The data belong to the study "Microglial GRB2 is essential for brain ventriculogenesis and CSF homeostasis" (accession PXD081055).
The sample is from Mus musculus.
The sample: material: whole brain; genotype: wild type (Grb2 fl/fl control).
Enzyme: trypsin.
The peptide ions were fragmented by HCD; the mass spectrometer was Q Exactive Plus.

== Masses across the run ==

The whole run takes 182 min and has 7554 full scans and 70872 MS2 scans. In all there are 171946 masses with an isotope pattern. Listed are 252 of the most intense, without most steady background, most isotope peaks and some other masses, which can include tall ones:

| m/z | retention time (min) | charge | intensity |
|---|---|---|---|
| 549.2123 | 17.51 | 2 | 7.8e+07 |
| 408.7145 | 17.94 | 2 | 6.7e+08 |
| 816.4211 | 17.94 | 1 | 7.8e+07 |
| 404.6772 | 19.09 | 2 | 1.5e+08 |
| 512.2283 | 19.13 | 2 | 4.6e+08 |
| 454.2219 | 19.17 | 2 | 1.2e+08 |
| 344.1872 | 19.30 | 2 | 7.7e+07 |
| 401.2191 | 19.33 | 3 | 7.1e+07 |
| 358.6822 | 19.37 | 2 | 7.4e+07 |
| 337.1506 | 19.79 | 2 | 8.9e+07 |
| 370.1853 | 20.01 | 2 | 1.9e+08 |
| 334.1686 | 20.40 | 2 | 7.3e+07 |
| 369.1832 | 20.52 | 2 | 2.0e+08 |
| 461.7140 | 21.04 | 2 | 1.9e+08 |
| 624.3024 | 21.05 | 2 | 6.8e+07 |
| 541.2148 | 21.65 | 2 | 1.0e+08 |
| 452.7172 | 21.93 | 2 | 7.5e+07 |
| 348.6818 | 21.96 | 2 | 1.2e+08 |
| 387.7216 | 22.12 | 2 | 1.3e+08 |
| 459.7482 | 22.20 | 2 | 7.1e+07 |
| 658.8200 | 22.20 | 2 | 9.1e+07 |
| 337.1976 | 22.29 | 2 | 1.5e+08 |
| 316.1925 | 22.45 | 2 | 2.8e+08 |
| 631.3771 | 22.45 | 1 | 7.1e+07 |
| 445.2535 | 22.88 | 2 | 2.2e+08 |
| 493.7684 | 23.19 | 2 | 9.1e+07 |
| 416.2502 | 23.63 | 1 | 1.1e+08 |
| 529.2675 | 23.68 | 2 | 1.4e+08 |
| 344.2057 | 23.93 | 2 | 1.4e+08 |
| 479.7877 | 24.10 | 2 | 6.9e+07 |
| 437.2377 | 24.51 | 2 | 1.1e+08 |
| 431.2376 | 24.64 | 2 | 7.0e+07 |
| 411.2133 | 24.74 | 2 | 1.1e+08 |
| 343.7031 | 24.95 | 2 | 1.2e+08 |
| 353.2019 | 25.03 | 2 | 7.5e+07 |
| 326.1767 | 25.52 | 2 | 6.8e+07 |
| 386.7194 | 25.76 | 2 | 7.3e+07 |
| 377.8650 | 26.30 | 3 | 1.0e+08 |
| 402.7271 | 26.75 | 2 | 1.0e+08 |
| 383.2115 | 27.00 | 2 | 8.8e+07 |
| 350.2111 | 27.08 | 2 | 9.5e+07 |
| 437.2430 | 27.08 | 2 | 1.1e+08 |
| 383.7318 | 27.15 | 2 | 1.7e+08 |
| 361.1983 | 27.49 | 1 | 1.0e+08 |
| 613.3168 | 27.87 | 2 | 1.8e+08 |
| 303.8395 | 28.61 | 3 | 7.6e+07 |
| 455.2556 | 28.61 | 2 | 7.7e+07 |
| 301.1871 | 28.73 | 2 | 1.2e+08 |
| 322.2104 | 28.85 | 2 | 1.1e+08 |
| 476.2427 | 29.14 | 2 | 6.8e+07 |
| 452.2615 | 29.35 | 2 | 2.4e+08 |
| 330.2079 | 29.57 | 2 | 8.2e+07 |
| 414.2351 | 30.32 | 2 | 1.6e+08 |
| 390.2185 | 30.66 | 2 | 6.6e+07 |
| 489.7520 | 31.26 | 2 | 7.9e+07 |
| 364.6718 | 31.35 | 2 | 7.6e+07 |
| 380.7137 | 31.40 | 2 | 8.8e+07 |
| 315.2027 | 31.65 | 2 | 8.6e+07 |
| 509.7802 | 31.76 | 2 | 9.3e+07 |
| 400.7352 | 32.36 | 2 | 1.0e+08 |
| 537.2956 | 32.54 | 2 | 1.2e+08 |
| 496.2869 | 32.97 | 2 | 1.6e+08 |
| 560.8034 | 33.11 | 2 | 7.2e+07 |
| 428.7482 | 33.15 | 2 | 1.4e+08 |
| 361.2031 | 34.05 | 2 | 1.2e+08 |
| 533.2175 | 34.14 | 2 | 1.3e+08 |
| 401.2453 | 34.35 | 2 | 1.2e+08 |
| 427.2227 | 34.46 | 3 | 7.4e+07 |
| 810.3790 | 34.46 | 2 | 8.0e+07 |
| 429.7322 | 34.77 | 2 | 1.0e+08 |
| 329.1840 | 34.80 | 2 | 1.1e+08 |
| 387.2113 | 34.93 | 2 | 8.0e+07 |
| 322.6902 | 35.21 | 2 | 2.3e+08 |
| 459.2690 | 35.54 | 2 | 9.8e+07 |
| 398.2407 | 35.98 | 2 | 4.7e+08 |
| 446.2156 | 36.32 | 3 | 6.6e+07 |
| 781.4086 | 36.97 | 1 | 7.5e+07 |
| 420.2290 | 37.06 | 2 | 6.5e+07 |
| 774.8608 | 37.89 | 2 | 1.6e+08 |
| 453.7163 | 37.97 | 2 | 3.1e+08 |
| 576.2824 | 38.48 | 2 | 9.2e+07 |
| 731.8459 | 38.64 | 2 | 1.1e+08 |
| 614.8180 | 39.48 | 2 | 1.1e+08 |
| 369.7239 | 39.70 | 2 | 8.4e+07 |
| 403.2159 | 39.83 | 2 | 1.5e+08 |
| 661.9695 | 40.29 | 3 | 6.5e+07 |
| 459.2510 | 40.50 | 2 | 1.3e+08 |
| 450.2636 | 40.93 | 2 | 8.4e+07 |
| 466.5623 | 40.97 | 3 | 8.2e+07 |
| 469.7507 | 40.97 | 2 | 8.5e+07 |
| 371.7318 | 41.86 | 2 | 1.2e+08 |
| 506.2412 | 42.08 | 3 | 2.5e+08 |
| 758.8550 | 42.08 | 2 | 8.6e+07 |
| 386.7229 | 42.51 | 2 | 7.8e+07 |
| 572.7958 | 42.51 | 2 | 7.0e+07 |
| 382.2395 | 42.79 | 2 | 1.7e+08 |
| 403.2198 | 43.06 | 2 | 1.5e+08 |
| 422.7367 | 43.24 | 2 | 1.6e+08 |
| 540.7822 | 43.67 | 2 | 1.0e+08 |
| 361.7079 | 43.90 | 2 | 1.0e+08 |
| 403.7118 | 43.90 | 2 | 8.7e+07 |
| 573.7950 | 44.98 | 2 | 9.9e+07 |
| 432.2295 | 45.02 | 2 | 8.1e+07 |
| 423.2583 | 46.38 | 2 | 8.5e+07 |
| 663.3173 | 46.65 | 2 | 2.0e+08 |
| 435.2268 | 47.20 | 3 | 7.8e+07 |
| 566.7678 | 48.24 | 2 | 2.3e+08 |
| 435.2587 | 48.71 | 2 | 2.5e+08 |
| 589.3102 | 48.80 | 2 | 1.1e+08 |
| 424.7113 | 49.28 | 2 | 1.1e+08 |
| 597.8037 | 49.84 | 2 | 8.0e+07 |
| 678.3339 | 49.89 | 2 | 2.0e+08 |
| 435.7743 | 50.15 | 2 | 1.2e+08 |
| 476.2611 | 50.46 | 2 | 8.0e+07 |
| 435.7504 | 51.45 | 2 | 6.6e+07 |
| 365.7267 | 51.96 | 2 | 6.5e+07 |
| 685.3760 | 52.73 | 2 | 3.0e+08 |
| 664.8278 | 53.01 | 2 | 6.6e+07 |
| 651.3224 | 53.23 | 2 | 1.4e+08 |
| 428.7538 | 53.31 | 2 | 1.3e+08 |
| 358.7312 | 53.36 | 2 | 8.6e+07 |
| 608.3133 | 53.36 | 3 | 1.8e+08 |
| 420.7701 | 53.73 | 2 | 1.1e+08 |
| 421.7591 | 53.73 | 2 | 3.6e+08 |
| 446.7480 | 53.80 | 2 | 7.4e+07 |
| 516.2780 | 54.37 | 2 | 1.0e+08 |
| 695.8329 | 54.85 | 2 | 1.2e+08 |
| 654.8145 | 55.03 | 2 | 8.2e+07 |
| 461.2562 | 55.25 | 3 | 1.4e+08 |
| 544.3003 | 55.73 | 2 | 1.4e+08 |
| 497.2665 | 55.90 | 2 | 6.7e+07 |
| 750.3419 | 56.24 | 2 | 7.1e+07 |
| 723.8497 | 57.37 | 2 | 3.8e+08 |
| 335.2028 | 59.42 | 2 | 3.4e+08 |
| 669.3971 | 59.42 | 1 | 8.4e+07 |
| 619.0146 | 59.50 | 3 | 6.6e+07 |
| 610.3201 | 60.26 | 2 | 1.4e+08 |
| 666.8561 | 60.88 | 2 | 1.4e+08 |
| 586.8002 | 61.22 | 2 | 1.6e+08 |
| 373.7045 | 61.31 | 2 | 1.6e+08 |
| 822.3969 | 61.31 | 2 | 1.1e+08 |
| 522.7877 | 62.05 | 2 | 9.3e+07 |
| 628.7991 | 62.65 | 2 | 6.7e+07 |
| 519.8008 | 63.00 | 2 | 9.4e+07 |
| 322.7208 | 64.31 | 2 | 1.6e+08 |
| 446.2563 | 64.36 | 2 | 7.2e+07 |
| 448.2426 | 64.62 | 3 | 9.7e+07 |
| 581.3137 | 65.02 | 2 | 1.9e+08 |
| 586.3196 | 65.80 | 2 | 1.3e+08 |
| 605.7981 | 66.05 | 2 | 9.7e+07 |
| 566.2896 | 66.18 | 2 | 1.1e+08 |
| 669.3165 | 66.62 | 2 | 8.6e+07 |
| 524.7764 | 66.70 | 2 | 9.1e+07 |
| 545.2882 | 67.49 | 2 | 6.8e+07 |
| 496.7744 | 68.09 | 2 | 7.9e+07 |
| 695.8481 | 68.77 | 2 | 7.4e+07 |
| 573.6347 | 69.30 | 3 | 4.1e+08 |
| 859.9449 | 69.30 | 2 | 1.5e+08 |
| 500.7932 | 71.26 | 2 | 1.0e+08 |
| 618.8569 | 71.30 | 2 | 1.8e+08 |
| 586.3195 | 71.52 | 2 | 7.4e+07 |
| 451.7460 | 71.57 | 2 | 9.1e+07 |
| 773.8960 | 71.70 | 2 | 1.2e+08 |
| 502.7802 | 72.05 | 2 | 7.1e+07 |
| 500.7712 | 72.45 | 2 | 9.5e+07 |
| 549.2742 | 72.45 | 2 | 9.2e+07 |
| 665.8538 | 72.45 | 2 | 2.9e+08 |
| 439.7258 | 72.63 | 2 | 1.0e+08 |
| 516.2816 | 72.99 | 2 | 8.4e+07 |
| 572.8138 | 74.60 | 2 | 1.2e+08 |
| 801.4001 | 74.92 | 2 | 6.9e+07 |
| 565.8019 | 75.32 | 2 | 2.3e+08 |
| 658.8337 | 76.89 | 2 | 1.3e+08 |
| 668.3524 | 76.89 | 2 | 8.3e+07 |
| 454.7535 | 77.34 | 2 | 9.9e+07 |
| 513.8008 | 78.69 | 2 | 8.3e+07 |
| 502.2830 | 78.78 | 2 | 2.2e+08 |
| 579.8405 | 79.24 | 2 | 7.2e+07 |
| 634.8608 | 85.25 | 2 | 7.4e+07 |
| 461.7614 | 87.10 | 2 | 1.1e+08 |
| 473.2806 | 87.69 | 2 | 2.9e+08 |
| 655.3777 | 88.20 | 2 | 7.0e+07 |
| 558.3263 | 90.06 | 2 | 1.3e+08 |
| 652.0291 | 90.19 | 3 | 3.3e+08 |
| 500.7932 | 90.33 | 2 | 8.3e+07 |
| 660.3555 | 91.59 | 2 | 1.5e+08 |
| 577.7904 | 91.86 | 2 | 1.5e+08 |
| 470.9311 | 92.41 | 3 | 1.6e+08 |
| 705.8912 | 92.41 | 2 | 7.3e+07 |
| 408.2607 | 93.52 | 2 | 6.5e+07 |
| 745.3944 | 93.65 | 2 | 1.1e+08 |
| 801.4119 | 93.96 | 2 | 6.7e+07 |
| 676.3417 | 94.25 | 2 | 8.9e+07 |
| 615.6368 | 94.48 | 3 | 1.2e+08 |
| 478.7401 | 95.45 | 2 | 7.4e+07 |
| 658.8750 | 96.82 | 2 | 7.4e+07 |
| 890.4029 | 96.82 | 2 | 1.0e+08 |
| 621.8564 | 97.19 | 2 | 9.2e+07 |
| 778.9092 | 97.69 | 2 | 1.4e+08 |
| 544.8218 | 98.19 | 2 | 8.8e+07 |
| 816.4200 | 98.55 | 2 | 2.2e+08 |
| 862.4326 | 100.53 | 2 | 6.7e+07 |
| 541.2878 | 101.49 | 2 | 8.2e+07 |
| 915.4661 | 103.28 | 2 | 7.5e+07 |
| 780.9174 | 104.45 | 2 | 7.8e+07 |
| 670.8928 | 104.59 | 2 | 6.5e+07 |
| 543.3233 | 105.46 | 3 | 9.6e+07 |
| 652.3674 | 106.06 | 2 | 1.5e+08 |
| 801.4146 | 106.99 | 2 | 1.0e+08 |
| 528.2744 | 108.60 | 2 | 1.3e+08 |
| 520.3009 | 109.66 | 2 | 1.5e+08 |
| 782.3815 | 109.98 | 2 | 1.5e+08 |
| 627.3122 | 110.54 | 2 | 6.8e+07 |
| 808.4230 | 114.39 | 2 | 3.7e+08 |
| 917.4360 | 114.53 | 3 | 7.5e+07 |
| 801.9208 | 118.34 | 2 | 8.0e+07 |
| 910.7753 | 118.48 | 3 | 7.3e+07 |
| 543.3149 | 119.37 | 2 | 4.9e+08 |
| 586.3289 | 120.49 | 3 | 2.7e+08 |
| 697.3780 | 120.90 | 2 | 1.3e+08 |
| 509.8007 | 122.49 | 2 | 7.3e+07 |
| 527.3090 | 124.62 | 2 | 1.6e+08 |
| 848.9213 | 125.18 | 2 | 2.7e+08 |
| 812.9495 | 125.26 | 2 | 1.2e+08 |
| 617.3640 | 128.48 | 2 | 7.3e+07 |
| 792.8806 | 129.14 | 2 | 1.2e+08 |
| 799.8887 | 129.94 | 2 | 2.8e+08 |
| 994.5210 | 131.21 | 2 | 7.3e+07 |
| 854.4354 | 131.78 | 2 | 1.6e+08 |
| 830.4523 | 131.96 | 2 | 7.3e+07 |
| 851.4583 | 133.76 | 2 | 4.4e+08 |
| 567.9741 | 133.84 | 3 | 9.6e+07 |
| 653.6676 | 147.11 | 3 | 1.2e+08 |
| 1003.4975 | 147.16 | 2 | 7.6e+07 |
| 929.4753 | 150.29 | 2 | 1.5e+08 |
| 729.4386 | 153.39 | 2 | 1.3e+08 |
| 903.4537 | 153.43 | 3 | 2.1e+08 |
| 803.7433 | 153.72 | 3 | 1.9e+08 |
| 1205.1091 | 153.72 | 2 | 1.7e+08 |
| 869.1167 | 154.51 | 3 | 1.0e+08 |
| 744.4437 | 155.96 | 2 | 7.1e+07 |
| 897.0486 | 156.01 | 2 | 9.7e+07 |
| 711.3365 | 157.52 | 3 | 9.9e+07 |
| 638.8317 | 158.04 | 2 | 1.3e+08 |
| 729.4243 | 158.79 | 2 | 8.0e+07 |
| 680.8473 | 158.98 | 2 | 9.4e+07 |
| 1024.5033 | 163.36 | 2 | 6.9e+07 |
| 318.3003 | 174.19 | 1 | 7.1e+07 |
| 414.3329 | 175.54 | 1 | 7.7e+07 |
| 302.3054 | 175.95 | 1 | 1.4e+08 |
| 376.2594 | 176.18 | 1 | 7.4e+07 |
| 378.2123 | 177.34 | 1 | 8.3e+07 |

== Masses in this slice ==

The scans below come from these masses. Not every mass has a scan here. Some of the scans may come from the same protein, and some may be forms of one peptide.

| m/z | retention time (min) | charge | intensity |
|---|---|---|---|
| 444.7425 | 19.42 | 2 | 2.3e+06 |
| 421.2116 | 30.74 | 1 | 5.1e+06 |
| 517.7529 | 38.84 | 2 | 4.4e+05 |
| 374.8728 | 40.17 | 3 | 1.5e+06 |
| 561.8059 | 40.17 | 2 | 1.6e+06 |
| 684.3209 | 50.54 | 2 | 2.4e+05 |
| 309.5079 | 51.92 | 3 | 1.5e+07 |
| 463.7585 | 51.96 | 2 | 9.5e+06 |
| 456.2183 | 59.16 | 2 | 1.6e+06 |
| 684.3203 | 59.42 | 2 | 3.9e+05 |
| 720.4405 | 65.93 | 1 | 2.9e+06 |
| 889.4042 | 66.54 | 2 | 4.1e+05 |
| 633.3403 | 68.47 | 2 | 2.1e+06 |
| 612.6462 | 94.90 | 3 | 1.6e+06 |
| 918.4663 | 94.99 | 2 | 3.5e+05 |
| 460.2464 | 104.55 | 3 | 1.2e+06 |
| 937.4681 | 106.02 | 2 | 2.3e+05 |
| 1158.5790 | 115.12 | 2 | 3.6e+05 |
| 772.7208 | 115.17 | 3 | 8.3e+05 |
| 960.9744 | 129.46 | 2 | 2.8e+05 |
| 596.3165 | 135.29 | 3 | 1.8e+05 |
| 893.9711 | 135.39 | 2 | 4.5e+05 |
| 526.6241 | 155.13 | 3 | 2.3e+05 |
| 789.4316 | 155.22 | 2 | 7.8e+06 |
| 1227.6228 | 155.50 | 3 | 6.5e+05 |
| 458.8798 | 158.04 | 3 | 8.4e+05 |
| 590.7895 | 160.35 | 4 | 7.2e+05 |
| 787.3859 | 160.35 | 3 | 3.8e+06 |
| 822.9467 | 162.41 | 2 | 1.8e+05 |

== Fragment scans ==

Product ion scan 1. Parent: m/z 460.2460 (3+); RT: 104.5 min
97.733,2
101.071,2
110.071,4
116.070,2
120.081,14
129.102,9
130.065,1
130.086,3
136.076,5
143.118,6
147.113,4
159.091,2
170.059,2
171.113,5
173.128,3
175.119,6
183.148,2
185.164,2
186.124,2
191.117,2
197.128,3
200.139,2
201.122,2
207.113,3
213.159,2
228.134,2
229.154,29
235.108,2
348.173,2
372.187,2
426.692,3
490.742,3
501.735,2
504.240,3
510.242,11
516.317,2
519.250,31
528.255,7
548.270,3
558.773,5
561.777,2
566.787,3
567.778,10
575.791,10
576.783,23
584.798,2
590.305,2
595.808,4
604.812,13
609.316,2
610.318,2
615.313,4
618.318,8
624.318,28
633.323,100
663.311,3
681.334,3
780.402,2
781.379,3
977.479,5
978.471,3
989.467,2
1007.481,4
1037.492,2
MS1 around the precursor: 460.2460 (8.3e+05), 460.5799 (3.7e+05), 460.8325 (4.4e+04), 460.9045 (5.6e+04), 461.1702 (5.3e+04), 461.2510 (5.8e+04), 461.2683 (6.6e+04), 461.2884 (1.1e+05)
Peptide: not identified

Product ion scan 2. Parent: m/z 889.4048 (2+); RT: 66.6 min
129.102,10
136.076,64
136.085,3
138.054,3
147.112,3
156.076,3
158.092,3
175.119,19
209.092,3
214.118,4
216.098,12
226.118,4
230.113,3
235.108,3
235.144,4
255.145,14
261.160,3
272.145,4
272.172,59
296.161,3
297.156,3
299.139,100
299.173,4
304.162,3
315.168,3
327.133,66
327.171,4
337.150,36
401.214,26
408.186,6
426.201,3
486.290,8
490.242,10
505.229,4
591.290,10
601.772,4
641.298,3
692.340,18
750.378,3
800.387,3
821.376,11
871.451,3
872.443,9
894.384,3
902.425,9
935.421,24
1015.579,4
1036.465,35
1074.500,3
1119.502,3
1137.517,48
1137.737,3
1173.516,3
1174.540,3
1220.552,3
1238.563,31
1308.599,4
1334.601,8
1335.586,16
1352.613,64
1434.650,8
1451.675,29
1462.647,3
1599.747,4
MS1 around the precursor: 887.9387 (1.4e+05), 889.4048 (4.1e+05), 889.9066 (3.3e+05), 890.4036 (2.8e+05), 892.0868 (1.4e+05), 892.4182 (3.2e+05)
Peptide: YYVNTTTNETTWER 0.99
Source protein: Growth arrest-specific protein 7 (Gas7, Q60780)
Peaks accounted for: 136.076 -> immonium Y, 158.092 -> y1-NH3, 175.119 -> y1, 214.118 -> int VN, 216.098 -> int NT, 297.156 -> int VNT-H2O, 299.139 -> a2, 304.162 -> y2, 315.168 -> int VNT, 327.133 -> b2, 408.186 -> b3-H2O, 426.201 -> b3, 490.242 -> y3, 591.290 -> y4, 641.298 -> b5, 692.340 -> y5, 821.376 -> y6, 935.421 -> y7, 1036.465 -> y8, 1119.502 -> y9-H2O, 1137.517 -> y9, 1220.552 -> y10-H2O, 1238.563 -> y10, 1334.601 -> y11-H2O, 1335.586 -> y11-NH3, 1352.613 -> y11, 1434.650 -> y12-NH3, 1451.675 -> y12

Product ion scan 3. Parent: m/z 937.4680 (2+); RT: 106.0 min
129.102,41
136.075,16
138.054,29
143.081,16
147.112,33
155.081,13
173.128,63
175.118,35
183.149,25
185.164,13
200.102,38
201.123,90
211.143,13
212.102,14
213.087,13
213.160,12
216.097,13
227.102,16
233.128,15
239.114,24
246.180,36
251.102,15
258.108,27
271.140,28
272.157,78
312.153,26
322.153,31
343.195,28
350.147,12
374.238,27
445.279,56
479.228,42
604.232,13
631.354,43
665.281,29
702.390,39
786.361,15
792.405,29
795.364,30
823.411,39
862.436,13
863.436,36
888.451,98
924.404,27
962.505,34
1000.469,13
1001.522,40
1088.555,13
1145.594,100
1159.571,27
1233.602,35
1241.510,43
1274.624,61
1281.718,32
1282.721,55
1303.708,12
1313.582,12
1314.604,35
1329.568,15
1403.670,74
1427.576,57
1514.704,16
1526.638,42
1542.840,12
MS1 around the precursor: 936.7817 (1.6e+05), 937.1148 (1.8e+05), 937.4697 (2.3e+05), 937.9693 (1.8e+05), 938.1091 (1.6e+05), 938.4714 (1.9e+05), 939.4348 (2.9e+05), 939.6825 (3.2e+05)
Peptide: SLAAQEEGSLGEAWAQVK 0.99
Source protein: Growth arrest-specific protein 7 (Gas7, Q60780)
Peaks accounted for: 129.102 -> y1-H2O, 143.081 -> int AA, 147.112 -> y1, 173.128 -> a2, 200.102 -> int AQ, 201.123 -> b2, 246.180 -> y2, 258.108 -> int QE, 271.140 -> int AAQ, 272.157 -> b3, 343.195 -> b4, 374.238 -> y3, 445.279 -> y4, 631.354 -> y5, 702.390 -> y6, 786.361 -> b8, 888.451 -> y8, 1001.522 -> y9, 1088.555 -> y10, 1145.594 -> y11, 1274.624 -> y12, 1403.670 -> y13, 1514.704 -> y14-NH3

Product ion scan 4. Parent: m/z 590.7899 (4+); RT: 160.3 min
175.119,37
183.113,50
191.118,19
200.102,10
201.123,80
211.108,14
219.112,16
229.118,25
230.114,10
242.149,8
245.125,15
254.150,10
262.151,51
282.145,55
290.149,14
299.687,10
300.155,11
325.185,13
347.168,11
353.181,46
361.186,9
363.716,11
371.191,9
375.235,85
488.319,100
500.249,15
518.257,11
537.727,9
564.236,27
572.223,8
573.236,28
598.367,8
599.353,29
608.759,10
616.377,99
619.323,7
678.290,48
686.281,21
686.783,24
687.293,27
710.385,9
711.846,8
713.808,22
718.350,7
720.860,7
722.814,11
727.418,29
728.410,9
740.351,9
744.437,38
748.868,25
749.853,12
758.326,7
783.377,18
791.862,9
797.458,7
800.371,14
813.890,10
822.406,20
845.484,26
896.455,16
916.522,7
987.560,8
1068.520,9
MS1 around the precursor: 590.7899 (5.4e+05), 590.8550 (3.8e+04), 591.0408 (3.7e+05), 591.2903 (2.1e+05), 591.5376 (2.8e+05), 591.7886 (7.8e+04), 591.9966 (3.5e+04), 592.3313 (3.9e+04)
Peptide: EVAAFAQFGSDLDAATQQLLSR plus a sodium ion in place of a proton (+21.982 Da), site not determined 0.90
Source protein: ATP synthase F(1) complex subunit alpha, mitochondrial (Atp5f1a, Q03265)
Peaks accounted for: 175.119 -> y1, 191.118 -> int AF-CO, 200.102 -> int AQ, 201.123 -> a2, 211.108 -> b2-H2O, 219.112 -> int AF, 229.118 -> b2, 230.114 -> int TQ, 242.149 -> int QL, 245.125 -> y2-NH3, 262.151 -> y2, 282.145 -> b3-H2O, 290.149 -> int AAF, 299.687 -> y5-H2O++, 300.155 -> b3, 353.181 -> b4-H2O, 361.186 -> int AAFA, 363.716 -> y6-H2O++, 371.191 -> b4, 375.235 -> y3, 488.319 -> y4, 500.249 -> b5-H2O, 518.257 -> b5, 598.367 -> y5-H2O, 599.353 -> y5-NH3, 616.377 -> y5, 619.323 -> y11++, 711.846 -> y13-NH3++, 740.351 -> y14-NH3++, 744.437 -> y6, 748.868 -> y14++, 813.890 -> y15-NH3++, 822.406 -> y15++, 845.484 -> y7, 916.522 -> y8, 987.560 -> y9

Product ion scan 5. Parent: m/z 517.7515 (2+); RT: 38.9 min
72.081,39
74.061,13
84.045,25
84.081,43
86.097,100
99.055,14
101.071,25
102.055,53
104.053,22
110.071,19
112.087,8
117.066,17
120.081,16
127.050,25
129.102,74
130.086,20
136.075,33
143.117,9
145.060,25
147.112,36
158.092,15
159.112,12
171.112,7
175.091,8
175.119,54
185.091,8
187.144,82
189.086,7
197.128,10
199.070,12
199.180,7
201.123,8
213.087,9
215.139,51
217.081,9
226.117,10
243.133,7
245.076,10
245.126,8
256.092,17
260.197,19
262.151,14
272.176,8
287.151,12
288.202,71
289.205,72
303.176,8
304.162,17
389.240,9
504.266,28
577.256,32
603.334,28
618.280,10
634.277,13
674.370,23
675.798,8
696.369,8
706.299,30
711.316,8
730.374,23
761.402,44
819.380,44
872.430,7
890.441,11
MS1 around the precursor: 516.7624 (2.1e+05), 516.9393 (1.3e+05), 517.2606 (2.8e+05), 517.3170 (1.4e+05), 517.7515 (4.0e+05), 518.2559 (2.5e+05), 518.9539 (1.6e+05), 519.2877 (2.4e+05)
Peptide: GSESAVDELK 0.99
Source protein: Shootin-1 (Shtn1, Q8K2Q9)
Peaks accounted for: 72.081 -> immonium V, 84.045 -> immonium E-H2O, 84.081 -> immonium K-NH3, 86.097 -> immonium L/I, 102.055 -> immonium E, 117.066 -> a2, 127.050 -> b2-H2O, 129.102 -> y1-H2O, 130.086 -> y1-NH3, 145.060 -> b2, 147.112 -> y1, 256.092 -> b3-H2O, 260.197 -> y2, 389.240 -> y3, 504.266 -> y4, 603.334 -> y5, 674.370 -> y6, 761.402 -> y7, 872.430 -> y8-H2O, 890.441 -> y8

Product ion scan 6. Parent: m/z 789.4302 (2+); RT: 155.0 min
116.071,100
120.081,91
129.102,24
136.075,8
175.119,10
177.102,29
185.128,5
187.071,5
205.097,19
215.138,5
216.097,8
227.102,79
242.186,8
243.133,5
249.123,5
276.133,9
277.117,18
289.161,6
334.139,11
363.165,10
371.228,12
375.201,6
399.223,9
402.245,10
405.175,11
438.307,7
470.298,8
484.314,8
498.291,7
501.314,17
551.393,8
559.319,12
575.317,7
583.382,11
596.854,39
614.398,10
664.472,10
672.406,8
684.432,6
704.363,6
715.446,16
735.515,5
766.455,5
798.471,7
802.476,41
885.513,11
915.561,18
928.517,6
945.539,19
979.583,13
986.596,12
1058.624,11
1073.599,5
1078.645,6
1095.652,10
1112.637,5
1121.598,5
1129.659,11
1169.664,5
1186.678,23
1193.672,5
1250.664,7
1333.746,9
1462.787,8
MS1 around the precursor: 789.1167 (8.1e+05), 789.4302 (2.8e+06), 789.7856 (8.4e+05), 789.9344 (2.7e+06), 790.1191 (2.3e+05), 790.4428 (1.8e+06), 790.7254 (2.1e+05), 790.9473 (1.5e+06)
Peptide: LKEIVTNFLAGFEP 0.99
Source protein: ATP synthase F(1) complex subunit alpha, mitochondrial (Atp5f1a, Q03265)
Peaks accounted for: 116.071 -> y1, 120.081 -> immonium F, 177.102 -> int GF-CO, 185.128 -> int LA, 205.097 -> int GF, 215.138 -> int EI-CO, 216.097 -> int TN, 227.102 -> y2-H2O, 242.186 -> b2, 243.133 -> int EI, 249.123 -> int FE-CO, 276.133 -> int AGF, 277.117 -> int FE, 334.139 -> int GFE, 363.165 -> int TNF, 371.228 -> b3, 375.201 -> int NFL, 405.175 -> int AGFE, 470.298 -> int KEIV, 484.314 -> b4, 583.382 -> b5, 684.432 -> b6, 798.471 -> b7, 928.517 -> b8-NH3, 945.539 -> b8, 1058.624 -> b9, 1112.637 -> b10-NH3, 1129.659 -> b10, 1169.664 -> b11-NH3, 1186.678 -> b11, 1333.746 -> b12, 1462.787 -> b13
Further peaks fit a co-eluting peptide: KPLVIIAEDVDGEALSTLVLNR [z=3] - 175.119 -> y1, 289.161 -> y2, 402.245 -> y3, 438.307 -> b4, 501.314 -> y4, 551.393 -> b5, 614.398 -> y5, 664.472 -> b6, 715.446 -> y6, 735.515 -> b7, 802.476 -> y7, 915.561 -> y8, 979.583 -> b9, 986.596 -> y9, 1078.645 -> b10, 1193.672 -> b11

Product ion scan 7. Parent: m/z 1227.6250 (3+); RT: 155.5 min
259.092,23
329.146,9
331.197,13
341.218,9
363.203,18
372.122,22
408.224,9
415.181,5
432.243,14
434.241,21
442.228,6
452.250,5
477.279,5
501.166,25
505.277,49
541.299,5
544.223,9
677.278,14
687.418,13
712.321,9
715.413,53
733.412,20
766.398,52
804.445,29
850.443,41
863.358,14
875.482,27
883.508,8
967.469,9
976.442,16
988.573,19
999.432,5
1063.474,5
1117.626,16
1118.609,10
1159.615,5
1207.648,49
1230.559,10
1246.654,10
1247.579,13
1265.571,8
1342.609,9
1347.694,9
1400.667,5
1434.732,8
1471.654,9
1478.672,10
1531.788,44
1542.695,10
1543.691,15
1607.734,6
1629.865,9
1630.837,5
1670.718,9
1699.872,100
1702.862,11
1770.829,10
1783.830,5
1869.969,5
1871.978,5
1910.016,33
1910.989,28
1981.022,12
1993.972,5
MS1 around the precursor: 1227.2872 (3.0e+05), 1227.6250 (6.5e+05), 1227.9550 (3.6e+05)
Peptide: GEDLDFWLSTTPPPAAAPIPAPSTEELAASTITSPK selected as M+2 0.99
Source protein: AP-3 complex subunit delta-1 (Ap3d1, O54774)
Peaks accounted for: 259.092 -> int EE, 331.197 -> y3, 363.203 -> int PPPA, 408.224 -> int PPAAA, 415.181 -> b4, 432.243 -> y4, 434.241 -> int PPPAA, 505.277 -> int PPPAAA, 544.223 -> int PSTEE, 677.278 -> b6, 733.412 -> y7, 766.398 -> y15++, 804.445 -> y8, 850.443 -> y17++, 863.358 -> b7, 875.482 -> y9, 976.442 -> b8, 988.573 -> y10, 1063.474 -> b9, 1117.626 -> y11, 1207.648 -> y25++, 1246.654 -> y12, 1265.571 -> b11, 1347.694 -> y13, 1434.732 -> y14, 1531.788 -> y15, 1699.872 -> y17, 1910.016 -> y19

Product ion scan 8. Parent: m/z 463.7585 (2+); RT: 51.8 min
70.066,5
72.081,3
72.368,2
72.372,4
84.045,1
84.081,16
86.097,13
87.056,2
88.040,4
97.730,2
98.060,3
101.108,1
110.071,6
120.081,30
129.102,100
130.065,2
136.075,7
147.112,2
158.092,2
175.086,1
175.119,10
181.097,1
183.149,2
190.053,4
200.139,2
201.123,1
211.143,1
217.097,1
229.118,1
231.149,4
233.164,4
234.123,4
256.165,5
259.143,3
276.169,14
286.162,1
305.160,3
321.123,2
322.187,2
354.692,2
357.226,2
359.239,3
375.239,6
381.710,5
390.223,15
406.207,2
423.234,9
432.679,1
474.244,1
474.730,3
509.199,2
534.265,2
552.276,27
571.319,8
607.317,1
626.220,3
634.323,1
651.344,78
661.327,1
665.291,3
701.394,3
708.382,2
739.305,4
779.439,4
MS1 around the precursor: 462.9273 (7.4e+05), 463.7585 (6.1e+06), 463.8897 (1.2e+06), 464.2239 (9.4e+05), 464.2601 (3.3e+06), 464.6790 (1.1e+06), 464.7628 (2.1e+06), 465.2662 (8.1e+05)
Peptide: FKVETFR 0.99
Source protein: Phosphatidylethanolamine-binding protein 1 (Pebp1, P70296)
Peaks accounted for: 72.081 -> immonium V, 84.045 -> immonium E-H2O, 84.081 -> immonium K-NH3, 101.108 -> immonium K, 120.081 -> immonium F, 158.092 -> y1-NH3, 175.119 -> y1, 201.123 -> int VE-CO, 229.118 -> int VE, 259.143 -> b2-NH3, 276.169 -> b2, 305.160 -> y2-NH3, 322.187 -> y2, 357.226 -> b3-H2O, 375.239 -> b3, 381.710 -> y6-NH3++, 390.223 -> y6++, 406.207 -> y3-NH3, 423.234 -> y3, 534.265 -> y4-H2O, 552.276 -> y4, 634.323 -> y5-NH3, 651.344 -> y5, 779.439 -> y6

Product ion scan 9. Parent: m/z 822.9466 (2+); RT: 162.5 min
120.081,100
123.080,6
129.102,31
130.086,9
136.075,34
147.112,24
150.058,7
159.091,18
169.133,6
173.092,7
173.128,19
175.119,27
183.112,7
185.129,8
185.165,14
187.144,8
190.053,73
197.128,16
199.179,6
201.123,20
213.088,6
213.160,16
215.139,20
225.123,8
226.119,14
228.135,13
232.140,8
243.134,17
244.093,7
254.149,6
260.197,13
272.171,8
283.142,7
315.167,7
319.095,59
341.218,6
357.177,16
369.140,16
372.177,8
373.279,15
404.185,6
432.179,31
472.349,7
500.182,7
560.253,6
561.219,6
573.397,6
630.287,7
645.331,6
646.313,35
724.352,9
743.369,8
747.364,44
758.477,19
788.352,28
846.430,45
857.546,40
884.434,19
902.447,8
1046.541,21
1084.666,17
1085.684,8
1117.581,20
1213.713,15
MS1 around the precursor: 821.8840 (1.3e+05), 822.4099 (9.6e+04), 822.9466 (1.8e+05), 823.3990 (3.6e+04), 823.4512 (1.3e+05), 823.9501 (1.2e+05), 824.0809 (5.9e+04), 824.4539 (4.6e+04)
Peptide: (ac)-M(ox)ELENIVANTVLLK 0.99
Source protein: G protein-coupled receptor kinase 5 (Grk5, Q8VEB1) (or a close relative)
Peaks accounted for: 129.102 -> y1-H2O, 130.086 -> y1-NH3, 147.112 -> y1, 190.053 -> b1, 260.197 -> y2, 315.167 -> int NTV, 319.095 -> b2, 357.177 -> int LEN, 372.177 -> int ELE, 373.279 -> y3, 404.185 -> a3, 432.179 -> b3, 472.349 -> y4, 561.219 -> b4, 573.397 -> y5, 724.352 -> b6-CH4SO, 758.477 -> y7, 788.352 -> b6, 857.546 -> y8, 1084.666 -> y10, 1213.713 -> y11

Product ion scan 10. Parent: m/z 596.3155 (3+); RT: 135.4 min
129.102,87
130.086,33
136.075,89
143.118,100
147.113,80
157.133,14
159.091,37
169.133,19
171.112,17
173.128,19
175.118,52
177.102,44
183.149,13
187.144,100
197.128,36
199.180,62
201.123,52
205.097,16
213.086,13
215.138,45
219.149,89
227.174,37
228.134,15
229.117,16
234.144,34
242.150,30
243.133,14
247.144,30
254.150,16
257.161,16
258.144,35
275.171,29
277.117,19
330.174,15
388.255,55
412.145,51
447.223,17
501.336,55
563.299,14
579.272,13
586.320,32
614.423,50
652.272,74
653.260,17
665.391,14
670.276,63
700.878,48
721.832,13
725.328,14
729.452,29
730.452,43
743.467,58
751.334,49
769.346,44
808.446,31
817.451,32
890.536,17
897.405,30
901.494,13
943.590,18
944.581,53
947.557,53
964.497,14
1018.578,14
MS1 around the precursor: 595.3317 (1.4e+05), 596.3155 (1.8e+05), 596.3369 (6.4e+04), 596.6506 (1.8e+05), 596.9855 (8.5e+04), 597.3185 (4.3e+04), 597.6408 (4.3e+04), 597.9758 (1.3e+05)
Peptide: DPQGNGTVAGFELLLQK 0.99
Source protein: Growth arrest-specific protein 7 (Gas7, Q60780)
Peaks accounted for: 129.102 -> y1-H2O, 130.086 -> y1-NH3, 147.113 -> y1, 213.086 -> b2, 228.134 -> int VAG, 257.161 -> y2-H2O, 258.144 -> y2-NH3, 275.171 -> y2, 388.255 -> y3, 447.223 -> int GFEL, 501.336 -> y4, 614.423 -> y5, 652.272 -> b7-H2O, 653.260 -> b7-NH3, 670.276 -> b7, 743.467 -> y6, 751.334 -> b8-H2O, 769.346 -> b8, 890.536 -> y7, 897.405 -> b10, 947.557 -> y8, 1018.578 -> y9

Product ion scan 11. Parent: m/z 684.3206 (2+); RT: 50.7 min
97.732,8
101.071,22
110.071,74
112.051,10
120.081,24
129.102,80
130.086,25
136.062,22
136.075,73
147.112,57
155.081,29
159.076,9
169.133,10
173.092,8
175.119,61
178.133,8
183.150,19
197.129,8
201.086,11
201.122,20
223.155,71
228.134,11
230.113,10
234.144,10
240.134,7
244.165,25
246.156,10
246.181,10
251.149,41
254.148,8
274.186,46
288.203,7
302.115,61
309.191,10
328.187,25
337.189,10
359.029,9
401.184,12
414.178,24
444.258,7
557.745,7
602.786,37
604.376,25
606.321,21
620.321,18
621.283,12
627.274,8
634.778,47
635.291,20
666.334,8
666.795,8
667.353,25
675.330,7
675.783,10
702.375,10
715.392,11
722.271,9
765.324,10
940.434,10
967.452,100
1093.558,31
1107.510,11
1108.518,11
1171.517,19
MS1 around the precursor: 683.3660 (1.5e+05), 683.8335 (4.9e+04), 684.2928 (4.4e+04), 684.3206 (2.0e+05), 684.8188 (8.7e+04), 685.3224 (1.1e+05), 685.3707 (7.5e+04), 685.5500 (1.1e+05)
Peptide: VPGM(ox)PMSDQYVK 0.99
Source protein: AP-3 complex subunit delta-1 (Ap3d1, O54774)
Peaks accounted for: 101.071 -> immonium Q, 129.102 -> y1-H2O, 130.086 -> y1-NH3, 136.075 -> immonium Y, 147.112 -> y1, 169.133 -> a2, 197.129 -> b2, 246.181 -> y2, 254.148 -> b3, 302.115 -> int PGM(ox), 337.189 -> b4-CH4SO, 401.184 -> b4, 557.745 -> y9++, 602.786 -> y11-CH4SO++, 634.778 -> y11++, 635.291 -> y5-NH3, 967.452 -> y8, 1107.510 -> y10-CH4SO, 1108.518 -> y10-CH4SO iso1, 1171.517 -> y10

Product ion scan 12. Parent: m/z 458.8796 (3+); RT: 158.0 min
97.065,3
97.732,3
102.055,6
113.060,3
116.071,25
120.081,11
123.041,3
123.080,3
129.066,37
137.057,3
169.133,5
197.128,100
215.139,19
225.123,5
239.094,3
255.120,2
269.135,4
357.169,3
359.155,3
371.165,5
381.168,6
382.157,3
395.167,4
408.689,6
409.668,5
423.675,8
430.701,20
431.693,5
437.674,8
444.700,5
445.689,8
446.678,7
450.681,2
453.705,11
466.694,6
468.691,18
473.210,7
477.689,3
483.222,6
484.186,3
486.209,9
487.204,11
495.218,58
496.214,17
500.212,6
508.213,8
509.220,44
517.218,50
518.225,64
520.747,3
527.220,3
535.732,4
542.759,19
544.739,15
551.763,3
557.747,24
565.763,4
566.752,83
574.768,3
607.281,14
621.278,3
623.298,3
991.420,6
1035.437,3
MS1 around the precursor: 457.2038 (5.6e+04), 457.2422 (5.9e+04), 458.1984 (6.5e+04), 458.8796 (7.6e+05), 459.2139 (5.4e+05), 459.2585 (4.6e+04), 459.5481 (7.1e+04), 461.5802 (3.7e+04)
Peptide: unknown

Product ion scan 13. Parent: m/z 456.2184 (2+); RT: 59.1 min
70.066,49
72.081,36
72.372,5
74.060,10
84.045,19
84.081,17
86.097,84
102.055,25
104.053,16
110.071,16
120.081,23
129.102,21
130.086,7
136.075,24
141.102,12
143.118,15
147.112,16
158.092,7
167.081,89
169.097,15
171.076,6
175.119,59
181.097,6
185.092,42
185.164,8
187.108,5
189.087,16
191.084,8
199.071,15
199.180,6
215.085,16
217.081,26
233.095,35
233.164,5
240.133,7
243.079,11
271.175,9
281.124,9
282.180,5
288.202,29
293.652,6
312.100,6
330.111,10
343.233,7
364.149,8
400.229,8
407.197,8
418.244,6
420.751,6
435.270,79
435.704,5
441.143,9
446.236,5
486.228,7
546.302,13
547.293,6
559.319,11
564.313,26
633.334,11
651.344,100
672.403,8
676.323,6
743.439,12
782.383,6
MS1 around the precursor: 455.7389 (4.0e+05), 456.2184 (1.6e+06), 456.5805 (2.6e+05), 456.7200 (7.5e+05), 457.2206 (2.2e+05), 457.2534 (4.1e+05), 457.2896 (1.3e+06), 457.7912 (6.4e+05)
Peptide: EMSEFIR 0.99
Source protein: Growth arrest-specific protein 7 (Gas7, Q60780) (or a close relative)
Peaks accounted for: 84.045 -> immonium E-H2O, 86.097 -> immonium L/I, 102.055 -> a1, 104.053 -> immonium M, 120.081 -> immonium F, 158.092 -> y1-NH3, 175.119 -> y1, 189.087 -> int SE-CO, 199.071 -> int SE-H2O, 217.081 -> int SE, 233.095 -> a2, 243.079 -> b2-H2O, 271.175 -> y2-NH3, 288.202 -> y2, 330.111 -> b3-H2O, 364.149 -> int SEF, 418.244 -> y3-NH3, 435.270 -> y3, 546.302 -> y4-H2O, 564.313 -> y4, 633.334 -> y5-H2O, 651.344 -> y5, 782.383 -> y6
Further peaks fit a co-eluting peptide: APALLEAAR [z=2] - 169.097 -> b2, 240.133 -> b3, 446.236 -> y4, 559.319 -> y5, 672.403 -> y6, 743.439 -> y7

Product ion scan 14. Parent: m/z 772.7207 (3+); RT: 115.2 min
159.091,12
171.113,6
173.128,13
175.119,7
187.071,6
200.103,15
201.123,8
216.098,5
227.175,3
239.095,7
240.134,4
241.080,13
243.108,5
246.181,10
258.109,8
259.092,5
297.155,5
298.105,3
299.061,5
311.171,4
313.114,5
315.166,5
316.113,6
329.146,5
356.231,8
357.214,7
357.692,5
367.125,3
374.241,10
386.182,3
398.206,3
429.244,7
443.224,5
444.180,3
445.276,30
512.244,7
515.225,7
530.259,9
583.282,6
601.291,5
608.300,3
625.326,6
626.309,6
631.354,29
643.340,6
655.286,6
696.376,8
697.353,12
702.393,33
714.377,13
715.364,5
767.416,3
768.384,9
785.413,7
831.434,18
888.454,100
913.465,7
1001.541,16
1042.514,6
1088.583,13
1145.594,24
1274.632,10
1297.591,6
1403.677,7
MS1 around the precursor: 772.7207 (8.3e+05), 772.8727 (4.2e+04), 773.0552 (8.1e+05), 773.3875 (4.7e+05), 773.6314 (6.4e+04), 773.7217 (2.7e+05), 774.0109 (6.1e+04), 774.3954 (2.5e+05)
Compared with scan 3, the neutral mass is about 442.22 Da heavier. Shared peaks include scan 3's y4, y5, y6, y8, y9, y11, y12 and y13. Shifted by that mass: scan 3's b2 to 643.340 (b6 here), b3 to 714.377 (b7 here), b4 to 785.413 (b8 here).
Peptide: LSQNSLAAQEEGSLGEAWAQVK 0.99
Source protein: Growth arrest-specific protein 7 (Gas7, Q60780)
Peaks accounted for: 159.091 -> immonium W, 171.113 -> int LG, 173.128 -> a2, 187.071 -> int EG, 200.103 -> int AQ, 201.123 -> b2, 216.098 -> int SQ, 241.080 -> int EE-H2O, 243.108 -> int QN, 246.181 -> y2, 258.109 -> int QE, 259.092 -> int EE, 297.155 -> int NSL-H2O, 298.105 -> int EEG-H2O, 311.171 -> b3-H2O, 315.166 -> int NSL, 316.113 -> int EEG, 329.146 -> int AQE, 356.231 -> y3-H2O, 357.214 -> y3-NH3, 374.241 -> y3, 386.182 -> int WAQ, 443.224 -> b4, 445.276 -> y4, 512.244 -> b5-H2O, 530.259 -> b5, 625.326 -> b6-H2O, 626.309 -> b6-NH3, 631.354 -> y5, 643.340 -> b6, 697.353 -> b7-NH3, 702.393 -> y6, 714.377 -> b7, 768.384 -> b8-NH3, 785.413 -> b8, 831.434 -> y7, 888.454 -> y8, 913.465 -> b9, 1001.541 -> y9, 1042.514 -> b10, 1145.594 -> y11, 1274.632 -> y12, 1297.591 -> b13-H2O, 1403.677 -> y13

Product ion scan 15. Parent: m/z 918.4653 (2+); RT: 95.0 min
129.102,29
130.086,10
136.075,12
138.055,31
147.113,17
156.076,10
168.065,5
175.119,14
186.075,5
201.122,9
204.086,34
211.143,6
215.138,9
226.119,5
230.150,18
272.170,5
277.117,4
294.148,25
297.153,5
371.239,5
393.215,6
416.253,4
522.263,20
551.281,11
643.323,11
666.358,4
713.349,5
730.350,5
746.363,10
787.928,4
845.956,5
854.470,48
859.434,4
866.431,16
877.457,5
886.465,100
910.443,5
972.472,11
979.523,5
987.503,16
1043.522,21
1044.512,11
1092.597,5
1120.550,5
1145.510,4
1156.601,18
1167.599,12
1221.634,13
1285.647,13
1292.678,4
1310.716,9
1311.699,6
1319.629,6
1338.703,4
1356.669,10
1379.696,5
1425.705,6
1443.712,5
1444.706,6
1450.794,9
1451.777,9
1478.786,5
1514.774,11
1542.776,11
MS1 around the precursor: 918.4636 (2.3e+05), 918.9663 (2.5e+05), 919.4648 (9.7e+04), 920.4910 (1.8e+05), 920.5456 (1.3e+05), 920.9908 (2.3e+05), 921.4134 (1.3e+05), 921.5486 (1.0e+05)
Peptide: TIRPM(ox)DIEAIEASVM(ox)K 0.99
Source protein: Pyruvate dehydrogenase E1 component subunit beta, mitochondrial (Pdhb, Q9D051)
Peaks accounted for: 129.102 -> y1-H2O, 130.086 -> y1-NH3, 147.113 -> y1, 215.138 -> b2, 230.150 -> y2-CH4SO, 277.117 -> y2-NH3, 294.148 -> y2, 371.239 -> b3, 393.215 -> y3, 416.253 -> y4-CH4SO, 522.263 -> b9++, 551.281 -> y5, 643.323 -> b11++, 666.358 -> b6-CH4SO, 713.349 -> b13-H2O++, 730.350 -> b6, 859.434 -> y15-NH3++, 886.465 -> precursor-CH4SO++, 972.472 -> b8, 979.523 -> b9-CH4SO, 1043.522 -> b9, 1092.597 -> b10-CH4SO, 1156.601 -> b10, 1285.647 -> b11, 1292.678 -> b12-CH4SO, 1356.669 -> b12, 1425.705 -> b13-H2O, 1443.712 -> b13, 1444.706 -> b13 iso1, 1478.786 -> b14-CH4SO, 1542.776 -> b14

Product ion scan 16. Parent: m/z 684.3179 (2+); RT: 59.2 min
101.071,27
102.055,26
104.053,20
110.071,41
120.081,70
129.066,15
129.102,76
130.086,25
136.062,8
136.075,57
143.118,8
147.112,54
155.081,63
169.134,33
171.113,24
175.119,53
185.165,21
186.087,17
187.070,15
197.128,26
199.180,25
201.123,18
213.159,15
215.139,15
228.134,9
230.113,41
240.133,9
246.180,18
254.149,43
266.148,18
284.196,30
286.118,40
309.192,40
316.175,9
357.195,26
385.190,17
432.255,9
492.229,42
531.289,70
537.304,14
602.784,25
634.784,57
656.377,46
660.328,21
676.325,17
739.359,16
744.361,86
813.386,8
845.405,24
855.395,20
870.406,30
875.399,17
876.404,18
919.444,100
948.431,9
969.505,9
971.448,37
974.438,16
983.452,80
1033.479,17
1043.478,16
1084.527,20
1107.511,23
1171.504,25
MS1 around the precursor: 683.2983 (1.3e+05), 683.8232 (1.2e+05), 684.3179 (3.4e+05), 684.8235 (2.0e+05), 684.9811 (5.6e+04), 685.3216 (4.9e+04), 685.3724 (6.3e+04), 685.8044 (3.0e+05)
The same precursor as scan 11, but 9 min later. A modification may sit on another residue here, which would move the fragments between the two sites. The peaks in common include that scan's b2, b3, y1, y2, y10 and y11++.
Peptide: VPGMPM(ox)SDQYVK 0.99
Source protein: AP-3 complex subunit delta-1 (Ap3d1, O54774)
Peaks accounted for: 101.071 -> immonium Q, 104.053 -> immonium M, 129.102 -> y1-H2O, 130.086 -> y1-NH3, 136.075 -> immonium Y, 147.112 -> y1, 169.134 -> a2, 197.128 -> b2, 246.180 -> y2, 254.149 -> b3, 357.195 -> a4, 385.190 -> b4, 492.229 -> y8++, 537.304 -> y4, 602.784 -> y11-CH4SO++, 634.784 -> y11++, 739.359 -> y6, 919.444 -> y8-CH4SO, 983.452 -> y8, 1107.511 -> y10-CH4SO, 1171.504 -> y10

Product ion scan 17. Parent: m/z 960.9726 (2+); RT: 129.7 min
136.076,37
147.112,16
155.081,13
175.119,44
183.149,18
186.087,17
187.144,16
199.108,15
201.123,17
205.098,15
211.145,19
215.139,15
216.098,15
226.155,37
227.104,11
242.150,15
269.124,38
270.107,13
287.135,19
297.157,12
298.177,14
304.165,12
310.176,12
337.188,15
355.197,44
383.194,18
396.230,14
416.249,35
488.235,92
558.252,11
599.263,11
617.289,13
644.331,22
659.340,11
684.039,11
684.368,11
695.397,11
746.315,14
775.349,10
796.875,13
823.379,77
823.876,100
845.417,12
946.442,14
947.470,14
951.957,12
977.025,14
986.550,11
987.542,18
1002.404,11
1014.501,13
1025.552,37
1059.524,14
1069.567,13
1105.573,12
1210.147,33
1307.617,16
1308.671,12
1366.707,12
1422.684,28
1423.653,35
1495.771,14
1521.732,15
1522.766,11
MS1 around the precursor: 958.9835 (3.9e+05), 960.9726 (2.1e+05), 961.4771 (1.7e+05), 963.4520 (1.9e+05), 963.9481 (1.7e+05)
Peptide: QGTIVDTFLTVEEPKED 0.99
Source protein: Dysbindin domain-containing protein 1 (Dbndd1, Q9CZ00)
Peaks accounted for: 186.087 -> b2, 269.124 -> b3-H2O, 270.107 -> b3-NH3, 287.135 -> b3, 337.188 -> int EPK-H2O, 355.197 -> int EPK, 383.194 -> b4-NH3, 488.235 -> y4, 599.263 -> y5-H2O, 617.289 -> y5, 746.315 -> y6, 845.417 -> b8-NH3, 946.442 -> y8, 951.957 -> precursor-H2O++, 1059.524 -> y9, 1307.617 -> y11, 1422.684 -> y12, 1521.732 -> y13

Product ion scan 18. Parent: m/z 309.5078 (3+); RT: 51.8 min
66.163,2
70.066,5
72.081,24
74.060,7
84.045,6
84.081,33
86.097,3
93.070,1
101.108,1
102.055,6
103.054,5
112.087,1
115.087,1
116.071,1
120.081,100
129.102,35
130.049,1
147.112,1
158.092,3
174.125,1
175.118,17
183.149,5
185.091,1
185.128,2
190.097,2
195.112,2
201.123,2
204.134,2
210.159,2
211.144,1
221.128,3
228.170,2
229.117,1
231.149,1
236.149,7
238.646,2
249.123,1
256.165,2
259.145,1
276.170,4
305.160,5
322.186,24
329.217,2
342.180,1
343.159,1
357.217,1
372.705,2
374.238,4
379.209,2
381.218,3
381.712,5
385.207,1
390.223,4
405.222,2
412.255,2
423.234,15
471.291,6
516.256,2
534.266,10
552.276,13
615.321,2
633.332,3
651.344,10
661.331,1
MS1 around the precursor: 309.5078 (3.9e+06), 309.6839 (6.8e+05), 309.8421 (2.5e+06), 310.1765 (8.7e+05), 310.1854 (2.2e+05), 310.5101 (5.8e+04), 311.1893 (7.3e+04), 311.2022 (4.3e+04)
Same neutral mass as scan 8, in a different charge state and at about the same time. Recurring here: that scan's b2, y1, y2, y3, y4, y5 and y6++.
Peptide: FKVETFR 0.99
Source protein: Phosphatidylethanolamine-binding protein 1 (Pebp1, P70296)
Peaks accounted for: 72.081 -> immonium V, 74.060 -> immonium T, 84.045 -> immonium E-H2O, 84.081 -> immonium K-NH3, 101.108 -> immonium K, 102.055 -> immonium E, 112.087 -> immonium R-NH3, 120.081 -> immonium F, 158.092 -> y1-NH3, 175.118 -> y1, 201.123 -> int VE-CO, 221.128 -> int TF-CO, 228.170 -> int KV, 229.117 -> int VE, 249.123 -> int TF, 259.145 -> b2-NH3, 276.170 -> b2, 305.160 -> y2-NH3, 322.186 -> y2, 381.218 -> y6-H2O++, 381.712 -> y6-NH3++, 390.223 -> y6++, 405.222 -> y3-H2O, 423.234 -> y3, 534.266 -> y4-H2O, 552.276 -> y4, 633.332 -> y5-H2O, 651.344 -> y5

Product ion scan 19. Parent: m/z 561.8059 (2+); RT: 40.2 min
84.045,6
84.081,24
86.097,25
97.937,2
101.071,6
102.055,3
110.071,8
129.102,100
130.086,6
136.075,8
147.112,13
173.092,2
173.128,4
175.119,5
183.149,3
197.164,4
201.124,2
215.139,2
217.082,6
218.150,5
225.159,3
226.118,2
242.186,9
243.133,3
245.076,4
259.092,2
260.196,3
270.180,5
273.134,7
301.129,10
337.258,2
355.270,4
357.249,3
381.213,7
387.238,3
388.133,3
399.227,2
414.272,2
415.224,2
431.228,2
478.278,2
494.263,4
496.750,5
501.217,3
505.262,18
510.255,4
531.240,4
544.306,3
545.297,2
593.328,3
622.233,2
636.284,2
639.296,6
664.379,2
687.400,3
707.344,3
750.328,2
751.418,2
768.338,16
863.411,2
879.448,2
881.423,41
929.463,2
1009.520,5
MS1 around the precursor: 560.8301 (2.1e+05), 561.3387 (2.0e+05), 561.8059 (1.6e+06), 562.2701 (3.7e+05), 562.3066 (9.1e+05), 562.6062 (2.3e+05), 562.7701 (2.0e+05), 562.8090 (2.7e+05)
Peptide: IKIEEEYAK 0.99
Source protein: Growth arrest-specific protein 7 (Gas7, Q60780)
Peaks accounted for: 84.045 -> immonium E-H2O, 84.081 -> immonium K-NH3, 86.097 -> immonium L/I, 102.055 -> immonium E, 129.102 -> y1-H2O, 130.086 -> y1-NH3, 136.075 -> immonium Y, 147.112 -> y1, 201.124 -> y2-NH3, 215.139 -> int IE-CO, 218.150 -> y2, 225.159 -> b2-NH3, 242.186 -> b2, 243.133 -> int IE, 259.092 -> int EE, 337.258 -> b3-H2O, 355.270 -> b3, 381.213 -> y3, 388.133 -> int EEE, 496.750 -> y8-NH3++, 501.217 -> int IEEE, 505.262 -> y8++, 510.255 -> y4, 639.296 -> y5, 750.328 -> y6-H2O, 768.338 -> y6, 863.411 -> y7-H2O, 881.423 -> y7, 1009.520 -> y8

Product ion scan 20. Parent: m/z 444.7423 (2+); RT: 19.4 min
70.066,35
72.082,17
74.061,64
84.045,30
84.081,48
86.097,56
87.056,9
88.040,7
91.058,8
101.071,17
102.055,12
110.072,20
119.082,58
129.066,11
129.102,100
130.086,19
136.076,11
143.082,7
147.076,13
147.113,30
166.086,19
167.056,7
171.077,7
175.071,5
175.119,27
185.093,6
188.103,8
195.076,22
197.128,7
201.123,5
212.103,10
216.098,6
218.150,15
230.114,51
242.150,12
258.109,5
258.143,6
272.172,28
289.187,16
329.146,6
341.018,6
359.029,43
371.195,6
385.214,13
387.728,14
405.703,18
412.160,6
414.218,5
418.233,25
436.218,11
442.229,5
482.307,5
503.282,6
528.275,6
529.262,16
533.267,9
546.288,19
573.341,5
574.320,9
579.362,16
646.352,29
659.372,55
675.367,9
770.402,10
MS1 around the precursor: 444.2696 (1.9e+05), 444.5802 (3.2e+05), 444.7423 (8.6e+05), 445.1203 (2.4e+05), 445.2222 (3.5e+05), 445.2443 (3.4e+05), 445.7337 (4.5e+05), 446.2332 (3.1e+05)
Peptide: TQIQEAAK 0.99
Source protein: Testican-2 (Spock2, Q9ER58)
Peaks accounted for: 74.061 -> a1, 84.045 -> immonium E-H2O, 84.081 -> immonium K-NH3, 86.097 -> immonium L/I, 101.071 -> immonium Q, 102.055 -> immonium E, 129.102 -> y1-H2O, 130.086 -> y1-NH3, 147.113 -> y1, 201.123 -> y2-NH3, 212.103 -> b2-H2O, 218.150 -> y2, 230.114 -> b2, 289.187 -> y3, 329.146 -> int QEA, 371.195 -> int IQE, 385.214 -> y7-H2O++, 418.233 -> y4, 442.229 -> int IQEA, 528.275 -> y5-H2O, 529.262 -> y5-NH3, 546.288 -> y5, 659.372 -> y6, 770.402 -> y7-NH3

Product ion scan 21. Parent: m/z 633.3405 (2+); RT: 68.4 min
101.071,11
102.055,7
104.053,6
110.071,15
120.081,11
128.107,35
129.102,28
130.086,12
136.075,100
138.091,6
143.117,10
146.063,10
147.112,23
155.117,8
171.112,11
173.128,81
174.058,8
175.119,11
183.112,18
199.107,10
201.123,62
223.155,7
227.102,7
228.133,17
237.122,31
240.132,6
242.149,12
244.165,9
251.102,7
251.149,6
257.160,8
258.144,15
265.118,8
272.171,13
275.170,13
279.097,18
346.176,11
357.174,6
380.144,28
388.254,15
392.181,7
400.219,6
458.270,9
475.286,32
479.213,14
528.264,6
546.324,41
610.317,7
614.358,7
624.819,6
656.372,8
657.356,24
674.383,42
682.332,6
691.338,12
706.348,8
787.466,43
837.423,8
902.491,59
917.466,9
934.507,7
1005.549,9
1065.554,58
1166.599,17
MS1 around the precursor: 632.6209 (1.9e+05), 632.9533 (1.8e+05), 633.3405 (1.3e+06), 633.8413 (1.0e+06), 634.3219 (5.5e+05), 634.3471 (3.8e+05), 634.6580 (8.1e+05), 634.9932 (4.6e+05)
Peptide: VTYDIQASLQK 0.99
Source protein: AP-3 complex subunit delta-1 (Ap3d1, O54774)
Peaks accounted for: 101.071 -> immonium Q, 129.102 -> y1-H2O, 130.086 -> y1-NH3, 136.075 -> immonium Y, 147.112 -> y1, 173.128 -> a2, 183.112 -> b2-H2O, 201.123 -> b2, 237.122 -> int TY-CO, 242.149 -> int IQ, 251.102 -> int YD-CO, 257.160 -> y2-H2O, 258.144 -> y2-NH3, 265.118 -> int TY, 275.170 -> y2, 279.097 -> int YD, 346.176 -> b3-H2O, 357.174 -> int DIQ, 380.144 -> int TYD, 388.254 -> y3, 392.181 -> int YDI, 400.219 -> int IQAS, 475.286 -> y4, 479.213 -> b4, 546.324 -> y5, 624.819 -> precursor-NH3++, 656.372 -> y6-H2O, 657.356 -> y6-NH3, 674.383 -> y6, 787.466 -> y7, 902.491 -> y8, 1065.554 -> y9, 1166.599 -> y10

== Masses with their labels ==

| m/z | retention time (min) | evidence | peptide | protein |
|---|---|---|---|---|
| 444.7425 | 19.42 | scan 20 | TQIQEAAK | Spock2 |
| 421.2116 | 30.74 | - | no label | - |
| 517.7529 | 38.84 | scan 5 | GSESAVDELK | Shtn1 |
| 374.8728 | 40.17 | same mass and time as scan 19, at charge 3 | IKIEEEYAK | Gas7 |
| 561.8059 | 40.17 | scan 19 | IKIEEEYAK | Gas7 |
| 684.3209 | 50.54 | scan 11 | VPGM(ox)PMSDQYVK | Ap3d1 |
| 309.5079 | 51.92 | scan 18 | FKVETFR | Pebp1 |
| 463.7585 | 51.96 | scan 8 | FKVETFR | Pebp1 |
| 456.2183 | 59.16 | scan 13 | EMSEFIR | Gas7 (or a close relative) |
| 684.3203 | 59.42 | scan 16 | VPGMPM(ox)SDQYVK | Ap3d1 |
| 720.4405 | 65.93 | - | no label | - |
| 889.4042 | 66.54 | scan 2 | YYVNTTTNETTWER | Gas7 |
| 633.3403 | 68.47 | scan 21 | VTYDIQASLQK | Ap3d1 |
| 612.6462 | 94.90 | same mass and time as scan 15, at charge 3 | TIRPM(ox)DIEAIEASVM(ox)K | Pdhb |
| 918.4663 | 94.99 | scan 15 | TIRPM(ox)DIEAIEASVM(ox)K | Pdhb |
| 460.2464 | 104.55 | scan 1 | no label | - |
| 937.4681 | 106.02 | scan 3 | SLAAQEEGSLGEAWAQVK | Gas7 |
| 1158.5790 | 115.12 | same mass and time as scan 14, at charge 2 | LSQNSLAAQEEGSLGEAWAQVK | Gas7 |
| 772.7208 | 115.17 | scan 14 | LSQNSLAAQEEGSLGEAWAQVK | Gas7 |
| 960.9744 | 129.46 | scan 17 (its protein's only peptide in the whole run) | QGTIVDTFLTVEEPKED | Dbndd1 (rests on one peptide) |
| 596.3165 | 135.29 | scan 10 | DPQGNGTVAGFELLLQK | Gas7 |
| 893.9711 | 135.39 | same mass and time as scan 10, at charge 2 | DPQGNGTVAGFELLLQK | Gas7 |
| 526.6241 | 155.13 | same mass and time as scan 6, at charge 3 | LKEIVTNFLAGFEP | Atp5f1a |
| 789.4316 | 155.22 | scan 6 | LKEIVTNFLAGFEP | Atp5f1a |
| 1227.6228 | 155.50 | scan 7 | GEDLDFWLSTTPPPAAAPIPAPSTEELAASTITSPK selected as M+2 | Ap3d1 |
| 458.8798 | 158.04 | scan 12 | no label | - |
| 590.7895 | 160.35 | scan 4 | EVAAFAQFGSDLDAATQQLLSR + a sodium ion in place of a proton (+21.982 Da) (site open) | Atp5f1a |
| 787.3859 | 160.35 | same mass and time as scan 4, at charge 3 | EVAAFAQFGSDLDAATQQLLSR, carrying a sodium ion in place of a proton (+21.982 Da) at an undetermined site | Atp5f1a |
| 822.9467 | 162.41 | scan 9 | (ac)-M(ox)ELENIVANTVLLK | Grk5 (or a close relative) |

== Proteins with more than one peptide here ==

- Scans 2, 3, 10, 13, 14 and 19: 6 peptides of Growth arrest-specific protein 7 (Gas7, Q60780). These scans cover residues 39-52, 155-171, 181-187, 190-198 and 203-224 of its 421 residues. 1 of the peptides could also come from a close relative.
- Scans 4 and 6: 2 peptides of ATP synthase F(1) complex subunit alpha, mitochondrial (Atp5f1a, Q03265). These scans cover residues 442-463 and 540-553 of its 553 residues.
- Scans 7, 11, 16 and 21: 3 peptides of AP-3 complex subunit delta-1 (Ap3d1, O54774). These scans cover residues 715-726, 860-895 and 979-989 of its 1199 residues.